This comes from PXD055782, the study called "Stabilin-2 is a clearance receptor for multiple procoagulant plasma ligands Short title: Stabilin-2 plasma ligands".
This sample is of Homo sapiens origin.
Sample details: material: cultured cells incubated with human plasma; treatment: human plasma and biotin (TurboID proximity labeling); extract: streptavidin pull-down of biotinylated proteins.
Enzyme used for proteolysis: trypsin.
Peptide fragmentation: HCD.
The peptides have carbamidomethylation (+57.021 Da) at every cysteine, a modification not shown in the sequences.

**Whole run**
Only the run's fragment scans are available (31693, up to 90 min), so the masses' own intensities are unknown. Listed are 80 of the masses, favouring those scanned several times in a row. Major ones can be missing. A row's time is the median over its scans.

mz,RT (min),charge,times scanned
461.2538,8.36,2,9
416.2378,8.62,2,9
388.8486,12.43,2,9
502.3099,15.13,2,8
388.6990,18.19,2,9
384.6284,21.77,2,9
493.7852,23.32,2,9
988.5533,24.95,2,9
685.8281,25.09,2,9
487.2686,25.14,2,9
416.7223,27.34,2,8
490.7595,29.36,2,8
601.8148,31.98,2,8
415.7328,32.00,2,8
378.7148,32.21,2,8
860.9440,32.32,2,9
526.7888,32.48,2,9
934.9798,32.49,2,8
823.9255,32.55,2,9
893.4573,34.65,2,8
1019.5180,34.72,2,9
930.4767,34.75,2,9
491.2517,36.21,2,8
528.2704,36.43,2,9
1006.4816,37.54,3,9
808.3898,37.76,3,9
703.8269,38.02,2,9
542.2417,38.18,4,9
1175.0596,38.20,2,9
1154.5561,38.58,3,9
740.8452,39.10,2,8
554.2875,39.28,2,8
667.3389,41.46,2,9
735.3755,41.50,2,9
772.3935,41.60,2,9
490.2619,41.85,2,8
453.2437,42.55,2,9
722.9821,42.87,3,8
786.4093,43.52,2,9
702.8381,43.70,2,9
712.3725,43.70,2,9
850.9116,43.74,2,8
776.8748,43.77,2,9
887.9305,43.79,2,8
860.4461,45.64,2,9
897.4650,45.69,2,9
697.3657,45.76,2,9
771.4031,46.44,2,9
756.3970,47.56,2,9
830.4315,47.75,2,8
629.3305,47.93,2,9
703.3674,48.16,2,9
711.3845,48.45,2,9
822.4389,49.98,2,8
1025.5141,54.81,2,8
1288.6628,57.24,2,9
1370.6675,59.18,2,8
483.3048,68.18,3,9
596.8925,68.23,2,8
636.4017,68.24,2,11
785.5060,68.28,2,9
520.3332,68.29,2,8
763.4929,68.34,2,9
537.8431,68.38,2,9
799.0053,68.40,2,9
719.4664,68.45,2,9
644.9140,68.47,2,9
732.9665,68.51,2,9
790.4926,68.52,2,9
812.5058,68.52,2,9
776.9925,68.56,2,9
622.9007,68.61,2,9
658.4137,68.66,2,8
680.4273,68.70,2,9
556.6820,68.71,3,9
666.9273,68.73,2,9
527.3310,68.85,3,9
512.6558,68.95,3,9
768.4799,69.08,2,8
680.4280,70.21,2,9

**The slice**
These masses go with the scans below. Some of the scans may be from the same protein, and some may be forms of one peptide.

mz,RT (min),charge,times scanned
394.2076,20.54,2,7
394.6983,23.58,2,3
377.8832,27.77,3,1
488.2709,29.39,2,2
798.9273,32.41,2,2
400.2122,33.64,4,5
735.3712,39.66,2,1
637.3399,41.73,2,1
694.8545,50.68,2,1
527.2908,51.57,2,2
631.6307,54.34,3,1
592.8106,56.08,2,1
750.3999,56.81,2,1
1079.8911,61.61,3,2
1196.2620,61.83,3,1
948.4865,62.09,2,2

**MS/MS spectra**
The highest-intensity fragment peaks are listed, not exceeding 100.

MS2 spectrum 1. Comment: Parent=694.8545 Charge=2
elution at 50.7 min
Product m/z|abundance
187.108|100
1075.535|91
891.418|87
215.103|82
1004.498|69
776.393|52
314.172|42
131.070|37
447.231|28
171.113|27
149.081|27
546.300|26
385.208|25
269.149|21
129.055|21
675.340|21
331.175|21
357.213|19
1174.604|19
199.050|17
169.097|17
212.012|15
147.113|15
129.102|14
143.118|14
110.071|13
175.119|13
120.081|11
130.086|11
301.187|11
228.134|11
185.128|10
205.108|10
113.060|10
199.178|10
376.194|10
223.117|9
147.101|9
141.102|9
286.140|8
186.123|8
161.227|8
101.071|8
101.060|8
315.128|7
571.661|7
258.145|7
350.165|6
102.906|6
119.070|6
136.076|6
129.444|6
Call: N(+0.98)VVALDTEVASNR
Certainty: strong, 95%
From: Low-density lipoprotein receptor (LDLR, P01130)
Explained peaks: 143.118: internal VA-28, 171.113: internal VA, 175.119: y1, 185.128: internal AL, 187.108: a2, 215.103: b2, 258.145: internal VAS, 314.172: b3, 357.213: a4, 376.194: y3, 385.208: b4, 447.231: y4, 546.300: y5, 675.340: y6, 776.393: y7, 891.418: y8, 1004.498: y9, 1075.535: y10, 1174.604: y11

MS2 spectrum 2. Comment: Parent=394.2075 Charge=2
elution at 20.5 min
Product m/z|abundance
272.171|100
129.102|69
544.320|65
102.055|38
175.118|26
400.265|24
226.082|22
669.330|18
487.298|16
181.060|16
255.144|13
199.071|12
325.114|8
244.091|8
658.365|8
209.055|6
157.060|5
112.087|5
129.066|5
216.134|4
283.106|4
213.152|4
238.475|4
Call: ENGSKPR
Certainty: very strong, 99%
From: Low-density lipoprotein receptor (LDLR, P01130)
Explained peaks: 102.055: a1, 112.087: R-17 immonium, 175.118: y1, 216.134: internal SK, 226.082: b2-18, 244.091: b2, 255.144: y2-17, 272.171: y2, 283.106: b3-18, 400.265: y3, 487.298: y4, 544.320: y5, 658.365: y6

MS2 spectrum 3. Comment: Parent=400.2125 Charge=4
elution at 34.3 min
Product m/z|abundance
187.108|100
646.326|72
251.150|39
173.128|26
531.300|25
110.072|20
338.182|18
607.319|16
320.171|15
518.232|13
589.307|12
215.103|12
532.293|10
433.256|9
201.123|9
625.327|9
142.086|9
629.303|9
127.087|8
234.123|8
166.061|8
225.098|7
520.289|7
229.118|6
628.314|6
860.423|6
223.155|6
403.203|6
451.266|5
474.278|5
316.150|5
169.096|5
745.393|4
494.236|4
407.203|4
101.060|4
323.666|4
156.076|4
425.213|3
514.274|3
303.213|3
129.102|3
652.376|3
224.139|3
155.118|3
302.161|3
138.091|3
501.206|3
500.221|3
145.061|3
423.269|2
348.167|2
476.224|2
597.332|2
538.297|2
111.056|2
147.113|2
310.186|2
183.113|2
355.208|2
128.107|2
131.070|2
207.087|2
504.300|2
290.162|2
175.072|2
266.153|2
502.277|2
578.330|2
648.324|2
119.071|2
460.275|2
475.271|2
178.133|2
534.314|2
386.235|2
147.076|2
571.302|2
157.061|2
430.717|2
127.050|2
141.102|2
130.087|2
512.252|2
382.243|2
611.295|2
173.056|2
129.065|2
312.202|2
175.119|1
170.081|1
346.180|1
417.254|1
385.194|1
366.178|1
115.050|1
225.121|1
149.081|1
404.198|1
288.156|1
Call: LHSISSIDVN(+0.98)GGNRK
Certainty: very strong, 99%
From: Low-density lipoprotein receptor (LDLR, P01130)
Explained peaks: 110.072: H immonium, 115.050: internal GG, 129.102: y1-18, 130.087: y1-17, 145.061: internal N(+0.98)G-28, 147.076: internal SS-28, 147.113: y1, 157.061: internal SS-18, 173.056: internal N(+0.98)G, 173.128: internal SI-28, 175.072: internal SS, 183.113: internal SI-18, 187.108: internal DV-28, 201.123: internal SI, 207.087: internal HS-18, 215.103: internal DV, 223.155: a2, 225.098: internal HS, 229.118: internal ID, 251.150: b2, 266.153: y5^2+, 288.156: internal SIS, 303.213: y2, 310.186: a3, 316.150: internal SID, 320.171: b3-18, 323.666: y6^2+, 338.182: b3, 385.194: internal GGNR, 417.254: y3, 423.269: a4, 425.213: internal HSIS, 430.717: y8^2+, 433.256: b4-18, 451.266: b4, 474.278: y4, 514.274: y5-17, 520.289: b5-18, 531.300: y5, 538.297: b5, 597.332: a6, 607.319: b6-18, 625.327: b6, 629.303: y6-17, 646.326: y6, 745.393: y7, 860.423: y8

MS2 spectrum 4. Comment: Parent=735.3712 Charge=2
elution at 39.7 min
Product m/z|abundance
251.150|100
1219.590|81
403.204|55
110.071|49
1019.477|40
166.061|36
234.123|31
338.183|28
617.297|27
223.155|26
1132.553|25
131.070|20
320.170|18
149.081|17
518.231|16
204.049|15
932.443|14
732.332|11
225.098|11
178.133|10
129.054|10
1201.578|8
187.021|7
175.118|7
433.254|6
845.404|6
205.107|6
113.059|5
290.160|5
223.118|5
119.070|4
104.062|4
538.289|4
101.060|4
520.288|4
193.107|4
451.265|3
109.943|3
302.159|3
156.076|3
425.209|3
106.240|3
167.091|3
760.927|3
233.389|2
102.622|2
Against scan 3, this peptide measures about 128.09 Da lighter. Shared peaks include scan 3's b2, b3, b4 and b5. Moved by the same mass: that scan's y2 to 175.118 (y1 here), y5 to 403.204 (y4 here), y6 to 518.231 (y5 here), y7 to 617.297 (y6 here), y8 to 732.332 (y7 here).
Call: LHSISSIDVN(+0.98)GGNR
Certainty: very strong, 99%
From: Low-density lipoprotein receptor (LDLR, P01130)
Explained peaks: 110.071: H immonium, 175.118: y1, 223.155: a2, 225.098: internal HS, 251.150: b2, 320.170: b3-18, 338.183: b3, 403.204: y4, 433.254: b4-18, 451.265: b4, 518.231: y5, 520.288: b5-18, 538.289: b5, 617.297: y6, 732.332: y7, 845.404: y8, 932.443: y9, 1019.477: y10, 1132.553: y11, 1201.578: y12-18, 1219.590: y12

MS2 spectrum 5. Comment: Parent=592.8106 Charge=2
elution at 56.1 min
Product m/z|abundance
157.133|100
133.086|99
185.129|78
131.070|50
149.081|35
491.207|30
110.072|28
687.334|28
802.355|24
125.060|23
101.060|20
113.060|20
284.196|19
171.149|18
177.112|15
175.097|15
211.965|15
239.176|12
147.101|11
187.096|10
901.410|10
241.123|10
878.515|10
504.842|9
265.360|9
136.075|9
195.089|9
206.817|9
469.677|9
Call: AIVVDPVHGFM
Certainty: very strong, 99%
From: Low-density lipoprotein receptor (LDLR, P01130)
Explained peaks: 110.072: H immonium, 157.133: a2, 185.129: b2, 195.089: internal HG, 284.196: b3, 491.207: y4, 687.334: y6, 802.355: y7

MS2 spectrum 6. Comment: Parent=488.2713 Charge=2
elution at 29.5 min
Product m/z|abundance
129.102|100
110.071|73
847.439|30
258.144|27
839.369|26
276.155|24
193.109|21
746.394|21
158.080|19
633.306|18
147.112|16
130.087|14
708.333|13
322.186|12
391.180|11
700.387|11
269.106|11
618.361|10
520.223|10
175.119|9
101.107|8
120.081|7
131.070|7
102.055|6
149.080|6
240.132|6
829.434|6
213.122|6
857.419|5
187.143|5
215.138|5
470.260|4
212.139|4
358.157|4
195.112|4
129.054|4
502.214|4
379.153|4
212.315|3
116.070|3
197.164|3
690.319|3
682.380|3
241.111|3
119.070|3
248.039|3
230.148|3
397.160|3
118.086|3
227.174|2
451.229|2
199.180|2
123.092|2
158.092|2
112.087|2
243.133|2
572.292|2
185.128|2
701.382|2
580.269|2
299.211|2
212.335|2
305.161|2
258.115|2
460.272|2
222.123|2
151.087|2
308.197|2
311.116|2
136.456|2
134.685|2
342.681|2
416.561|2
Call: KTILEDEK
Certainty: very strong, 99%
From: Low-density lipoprotein receptor (LDLR, P01130)
Explained peaks: 101.107: a1, 102.055: E immonium, 129.102: y1-18, 130.087: y1-17, 147.112: y1, 212.139: b2-18, 213.122: b2-17, 230.148: b2, 258.144: y2-18, 276.155: y2, 358.157: internal LED, 391.180: y3, 502.214: y4-18, 520.223: y4, 633.306: y5, 682.380: b6-18, 700.387: b6, 746.394: y6, 829.434: b7, 847.439: y7
Another precursor seems to contribute: HMQEEFR (2+, m/z 488.72): 175.119: y1, 269.106: b2, 322.186: y2, 451.229: y3, 580.269: y4, 708.333: y5, 839.369: y6

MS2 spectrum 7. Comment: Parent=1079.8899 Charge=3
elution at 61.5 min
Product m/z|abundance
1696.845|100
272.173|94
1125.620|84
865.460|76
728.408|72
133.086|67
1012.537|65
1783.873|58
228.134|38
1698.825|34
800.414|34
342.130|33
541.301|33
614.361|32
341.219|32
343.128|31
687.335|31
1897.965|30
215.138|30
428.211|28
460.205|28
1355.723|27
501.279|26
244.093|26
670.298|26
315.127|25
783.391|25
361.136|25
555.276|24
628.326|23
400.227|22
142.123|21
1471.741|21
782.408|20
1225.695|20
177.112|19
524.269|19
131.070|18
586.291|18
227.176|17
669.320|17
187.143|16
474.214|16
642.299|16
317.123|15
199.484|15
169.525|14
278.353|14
Call: LTGSDVNLLAENLLSPEDMVLFHNLTQPR with an M+1 precursor
Certainty: moderate, 75%
Other possibilities: LTGSDVNLLAEN(+0.98)LLSPEDMVLFHNLTQPR [very weak, 25%]
The extra dalton could be deamidation or an isotope peak.
From: Low-density lipoprotein receptor (LDLR, P01130)
Explained peaks (first sequence): 187.143: a2, 215.138: b2, 227.176: internal LL, 228.134: internal NL, 244.093: internal EN, 272.173: y2, 315.127: internal AEN, 341.219: internal NLL, 342.130: internal PED, 361.136: internal TGSD, 400.227: y3, 428.211: internal LAEN, 474.214: b5, 501.279: y4, 555.276: b6-18, 614.361: y5, 669.320: b7-18, 670.298: b7-17, 687.335: b7, 728.408: y6, 782.408: b8-18, 783.391: b8-17, 800.414: b8, 865.460: y7, 1012.537: y8, 1125.620: y9, 1355.723: y11, 1696.845: y14, 1783.873: y15

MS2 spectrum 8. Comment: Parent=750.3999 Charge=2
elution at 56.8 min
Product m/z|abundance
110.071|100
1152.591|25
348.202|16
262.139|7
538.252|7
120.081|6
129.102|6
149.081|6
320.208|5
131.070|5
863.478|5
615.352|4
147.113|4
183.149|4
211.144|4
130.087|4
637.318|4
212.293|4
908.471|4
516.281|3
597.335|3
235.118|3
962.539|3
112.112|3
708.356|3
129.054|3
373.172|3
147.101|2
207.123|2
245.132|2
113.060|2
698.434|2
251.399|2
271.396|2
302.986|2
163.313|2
Call: (+26.02)-LAHPFSLAVFEDK
Certainty: strong, 85%
From: Low-density lipoprotein receptor (LDLR, P01130)
Explained peaks: 110.071: H immonium, 112.112: a1, 120.081: F immonium, 129.102: y1-18, 130.087: y1-17, 147.113: y1, 183.149: a2, 207.123: internal HP-28, 211.144: b2, 235.118: internal HP, 262.139: y2, 320.208: a3, 348.202: b3, 373.172: y3-18, 516.281: internal PFSLA, 538.252: y4, 615.352: internal PFSLAV, 637.318: y5, 708.356: y6, 863.478: b8, 908.471: y8, 962.539: b9, 1152.591: y10

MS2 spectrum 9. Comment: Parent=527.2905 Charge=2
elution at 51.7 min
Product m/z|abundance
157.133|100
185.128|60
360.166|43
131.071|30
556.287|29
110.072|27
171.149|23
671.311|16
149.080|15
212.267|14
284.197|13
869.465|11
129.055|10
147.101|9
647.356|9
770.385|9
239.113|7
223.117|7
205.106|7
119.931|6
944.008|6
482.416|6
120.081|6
Relative to scan 5, the neutral mass is about 131.04 Da lighter. Shared peaks include scan 5's b2 and b3. Moved by the same mass: scan 5's y4 to 360.166 (y3 here), y6 to 556.287 (y5 here), y7 to 671.311 (y6 here).
Call: AIVVDPVHGF
Certainty: very strong, 99%
From: Low-density lipoprotein receptor (LDLR, P01130)
Explained peaks: 110.072: H immonium, 120.081: F immonium, 157.133: a2, 185.128: b2, 284.197: b3, 360.166: y3, 556.287: y5, 671.311: y6, 770.385: y7

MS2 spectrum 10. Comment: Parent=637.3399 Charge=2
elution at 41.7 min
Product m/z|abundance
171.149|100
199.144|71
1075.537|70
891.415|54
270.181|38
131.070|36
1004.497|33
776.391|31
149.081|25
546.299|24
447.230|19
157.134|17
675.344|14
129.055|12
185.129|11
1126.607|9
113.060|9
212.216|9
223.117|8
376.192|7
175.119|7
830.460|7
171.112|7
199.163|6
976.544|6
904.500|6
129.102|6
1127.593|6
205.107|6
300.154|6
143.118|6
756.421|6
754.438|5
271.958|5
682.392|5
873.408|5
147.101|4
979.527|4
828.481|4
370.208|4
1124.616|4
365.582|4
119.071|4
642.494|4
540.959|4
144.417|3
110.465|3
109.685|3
Relative to scan 1, the neutral mass is about 115.03 Da lighter. The peaks in common include that scan's y3, y4, y5, y6, y7, y8, y9 and y10. Shifted by that mass: that scan's b3 to 199.144 (b2 here), b4 to 270.181 (b3 here).
Call: VVALDTEVASNR
Certainty: very strong, 99%
From: Low-density lipoprotein receptor (LDLR, P01130)
Explained peaks: 143.118: internal VA-28, 157.134: internal AL-28, 171.112: internal VA, 171.149: a2, 175.119: y1, 185.129: internal AL, 199.144: b2, 270.181: b3, 300.154: internal ALD, 376.192: y3, 447.230: y4, 546.299: y5, 675.344: y6, 776.391: y7, 873.408: y8-18, 891.415: y8, 1004.497: y9, 1075.537: y10

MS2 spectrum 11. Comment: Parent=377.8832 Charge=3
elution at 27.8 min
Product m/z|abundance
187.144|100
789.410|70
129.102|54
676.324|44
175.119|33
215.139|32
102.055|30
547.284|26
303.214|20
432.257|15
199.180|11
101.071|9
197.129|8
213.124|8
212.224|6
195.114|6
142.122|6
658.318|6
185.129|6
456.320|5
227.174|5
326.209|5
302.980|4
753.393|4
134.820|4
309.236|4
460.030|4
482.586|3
Relative to scan 6, the neutral mass is about 156.10 Da heavier. Shifted by that mass: that scan's y1 to 303.214 (y2 here), y2 to 432.257 (y3 here), y3 to 547.284 (y4 here), y4 to 676.324 (y5 here), y5 to 789.410 (y6 here).
Call: KTILEDEKR
Certainty: very strong, 99%
From: Low-density lipoprotein receptor (LDLR, P01130)
Explained peaks: 102.055: E immonium, 175.119: y1, 187.144: internal TI-28, 197.129: internal TI-18, 199.180: internal IL-28, 213.124: b2-17, 215.139: internal TI, 227.174: internal IL, 303.214: y2, 326.209: b3-17, 432.257: y3, 456.320: b4, 547.284: y4, 658.318: y5-18, 676.324: y5, 789.410: y6

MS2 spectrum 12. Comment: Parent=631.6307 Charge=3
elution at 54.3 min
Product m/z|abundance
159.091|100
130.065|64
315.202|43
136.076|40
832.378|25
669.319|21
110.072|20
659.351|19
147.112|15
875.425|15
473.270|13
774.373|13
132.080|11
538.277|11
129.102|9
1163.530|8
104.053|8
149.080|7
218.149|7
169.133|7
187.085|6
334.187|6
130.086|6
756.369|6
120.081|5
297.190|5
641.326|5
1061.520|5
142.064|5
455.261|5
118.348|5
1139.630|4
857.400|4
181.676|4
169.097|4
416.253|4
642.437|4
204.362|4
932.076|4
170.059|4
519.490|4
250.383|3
Call: PVHGFMYWTDWGTPAK
Certainty: very strong, 99%
From: Low-density lipoprotein receptor (LDLR, P01130)
Explained peaks: 104.053: M immonium, 110.072: H immonium, 120.081: F immonium, 129.102: y1-18, 130.086: y1-17, 136.076: Y immonium, 147.112: y1, 159.091: W immonium, 169.097: internal PA, 169.133: a2, 218.149: y2, 297.190: y3-18, 315.202: y3, 334.187: b3, 416.253: y4, 455.261: y5-18, 473.270: y5, 538.277: b5, 641.326: a6, 659.351: y6, 669.319: b6, 756.369: y7-18, 774.373: y7, 832.378: b7, 875.425: y8

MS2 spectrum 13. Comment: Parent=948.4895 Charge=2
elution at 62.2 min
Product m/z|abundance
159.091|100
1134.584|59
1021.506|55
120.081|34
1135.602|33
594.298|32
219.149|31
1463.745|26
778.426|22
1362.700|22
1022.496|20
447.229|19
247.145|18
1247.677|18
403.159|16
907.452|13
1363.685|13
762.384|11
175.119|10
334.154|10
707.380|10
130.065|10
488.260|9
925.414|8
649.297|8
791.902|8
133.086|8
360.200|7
Call: VFWTDIINEAIFSANR
Certainty: very strong, 99%
From: Low-density lipoprotein receptor (LDLR, P01130)
Explained peaks: 120.081: F immonium, 159.091: W immonium, 175.119: y1, 219.149: a2, 247.145: b2, 334.154: internal FW, 360.200: y3, 403.159: internal WTD, 447.229: y4, 594.298: y5, 649.297: b5, 707.380: y6, 762.384: b6, 778.426: y7, 907.452: y8, 1021.506: y9, 1134.584: y10, 1247.677: y11, 1362.700: y12, 1463.745: y13

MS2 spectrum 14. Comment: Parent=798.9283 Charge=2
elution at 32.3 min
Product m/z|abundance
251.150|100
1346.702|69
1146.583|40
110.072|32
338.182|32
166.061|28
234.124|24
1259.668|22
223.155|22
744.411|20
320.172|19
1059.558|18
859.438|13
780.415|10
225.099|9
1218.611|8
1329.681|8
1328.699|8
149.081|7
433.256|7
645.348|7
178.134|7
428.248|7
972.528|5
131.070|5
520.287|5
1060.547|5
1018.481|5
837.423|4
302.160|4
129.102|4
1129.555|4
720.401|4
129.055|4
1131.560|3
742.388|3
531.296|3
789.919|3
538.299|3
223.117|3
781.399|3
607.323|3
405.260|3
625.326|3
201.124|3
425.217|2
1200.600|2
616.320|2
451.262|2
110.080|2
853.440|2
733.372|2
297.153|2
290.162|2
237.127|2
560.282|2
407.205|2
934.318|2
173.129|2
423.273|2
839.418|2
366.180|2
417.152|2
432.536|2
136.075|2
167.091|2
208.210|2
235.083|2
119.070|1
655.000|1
Against scan 3, the neutral mass is about 0.98 Da lighter. The peaks in common include that scan's b2, b3, b4, b5, b6 and y5. Moved by the same mass: scan 3's y6 to 645.348, y7 to 744.411, y8 to 859.438.
Call: LHSISSIDVNGGNRK
Certainty: very strong, 99%
From: Low-density lipoprotein receptor (LDLR, P01130)
Explained peaks: 110.072: H immonium, 129.102: y1-18, 173.129: internal SI-28, 201.124: internal SI, 223.155: a2, 225.099: internal HS, 251.150: b2, 320.172: b3-18, 338.182: b3, 423.273: a4, 425.217: internal HSIS, 433.256: b4-18, 451.262: b4, 520.287: b5-18, 531.296: y5, 538.299: b5, 607.323: b6-18, 625.326: b6, 645.348: y6, 720.401: b7-18, 733.372: y14-18^2+, 742.388: y14^2+, 744.411: y7, 789.919: precursor-18^2+, 853.440: b8, 859.438: y8, 972.528: y9, 1059.558: y10, 1129.555: y11-17, 1146.583: y11, 1259.668: y12, 1328.699: y13-18, 1329.681: y13-17, 1346.702: y13

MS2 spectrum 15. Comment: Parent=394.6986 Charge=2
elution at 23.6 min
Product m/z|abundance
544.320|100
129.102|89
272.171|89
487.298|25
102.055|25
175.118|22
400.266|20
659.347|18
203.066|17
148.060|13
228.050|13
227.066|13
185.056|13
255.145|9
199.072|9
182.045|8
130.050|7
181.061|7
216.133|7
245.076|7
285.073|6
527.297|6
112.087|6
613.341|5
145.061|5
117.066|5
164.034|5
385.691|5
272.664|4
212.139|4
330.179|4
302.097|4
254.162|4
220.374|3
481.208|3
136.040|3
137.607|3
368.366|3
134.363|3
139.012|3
Relative to scan 2, the neutral mass is about 0.98 Da heavier. The peaks in common include that scan's y1, y2, y3, y4 and y5. Shifted by that mass: that scan's b2 to 245.076, y6 to 659.347.
Call: EN(+0.98)GSKPR
Certainty: very strong, 99%
From: Low-density lipoprotein receptor (LDLR, P01130)
Explained peaks: 102.055: a1, 112.087: R-17 immonium, 117.066: internal GS-28, 145.061: internal GS, 175.118: y1, 216.133: internal SK, 227.066: b2-18, 228.050: b2-17, 245.076: b2, 254.162: y2-18, 255.145: y2-17, 272.171: y2, 272.664: y5^2+, 285.073: b3-17, 302.097: b3, 330.179: y6^2+, 385.691: precursor-18^2+, 400.266: y3, 487.298: y4, 527.297: y5-17, 544.320: y5, 659.347: y6

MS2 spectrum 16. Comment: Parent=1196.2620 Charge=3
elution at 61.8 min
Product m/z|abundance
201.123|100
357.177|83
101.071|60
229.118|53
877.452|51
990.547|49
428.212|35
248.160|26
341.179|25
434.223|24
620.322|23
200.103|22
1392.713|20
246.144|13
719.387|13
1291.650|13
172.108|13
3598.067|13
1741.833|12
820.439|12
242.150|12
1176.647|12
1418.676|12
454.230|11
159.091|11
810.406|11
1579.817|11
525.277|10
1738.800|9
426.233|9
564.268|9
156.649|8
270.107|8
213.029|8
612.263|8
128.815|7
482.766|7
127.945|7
Call: DIQAPDGLAVDWIHSNIYWTDSVLGTVSVADTK
Certainty: very strong, 99%
From: Low-density lipoprotein receptor (LDLR, P01130)
Explained peaks: 101.071: Q immonium, 159.091: W immonium, 172.108: internal QA-28, 200.103: internal QA, 201.123: a2, 229.118: b2, 242.150: internal IQ, 248.160: y2, 270.107: internal PDG, 357.177: b3, 428.212: b4, 434.223: y4, 454.230: internal PDGLA, 620.322: y6, 719.387: y7, 810.406: b8, 820.439: y8, 877.452: y9, 990.547: y10, 1176.647: y12, 1291.650: y13, 1392.713: y14, 1741.833: y16

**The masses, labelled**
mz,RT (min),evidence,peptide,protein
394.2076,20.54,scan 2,ENGSKPR,LDLR
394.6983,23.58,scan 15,EN(+0.98)GSKPR,LDLR
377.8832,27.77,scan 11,KTILEDEKR,LDLR
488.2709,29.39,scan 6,KTILEDEK,LDLR
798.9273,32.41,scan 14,LHSISSIDVNGGNRK,LDLR
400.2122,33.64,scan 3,LHSISSIDVN(+0.98)GGNRK,LDLR
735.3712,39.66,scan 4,LHSISSIDVN(+0.98)GGNR,LDLR
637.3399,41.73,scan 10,VVALDTEVASNR,LDLR
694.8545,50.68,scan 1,N(+0.98)VVALDTEVASNR,LDLR
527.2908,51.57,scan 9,AIVVDPVHGF,LDLR
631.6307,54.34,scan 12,PVHGFMYWTDWGTPAK,LDLR
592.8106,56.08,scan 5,AIVVDPVHGFM,LDLR
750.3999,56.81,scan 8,(+26.02)-LAHPFSLAVFEDK,LDLR
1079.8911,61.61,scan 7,LTGSDVNLLAENLLSPEDMVLFHNLTQPR with an M+1 precursor (uncertain),LDLR
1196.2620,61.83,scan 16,DIQAPDGLAVDWIHSNIYWTDSVLGTVSVADTK,LDLR
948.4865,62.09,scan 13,VFWTDIINEAIFSANR,LDLR

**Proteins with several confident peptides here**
- Scans 1, 2, 3, 4, 5, 6, 7, 8, 9, 10, 11, 12, 13, 14, 15 and 16: 14 peptides of Low-density lipoprotein receptor (LDLR, P01130). These scans cover residues 428-440, 472-504, 514-541 and 582-662 of its 860 residues.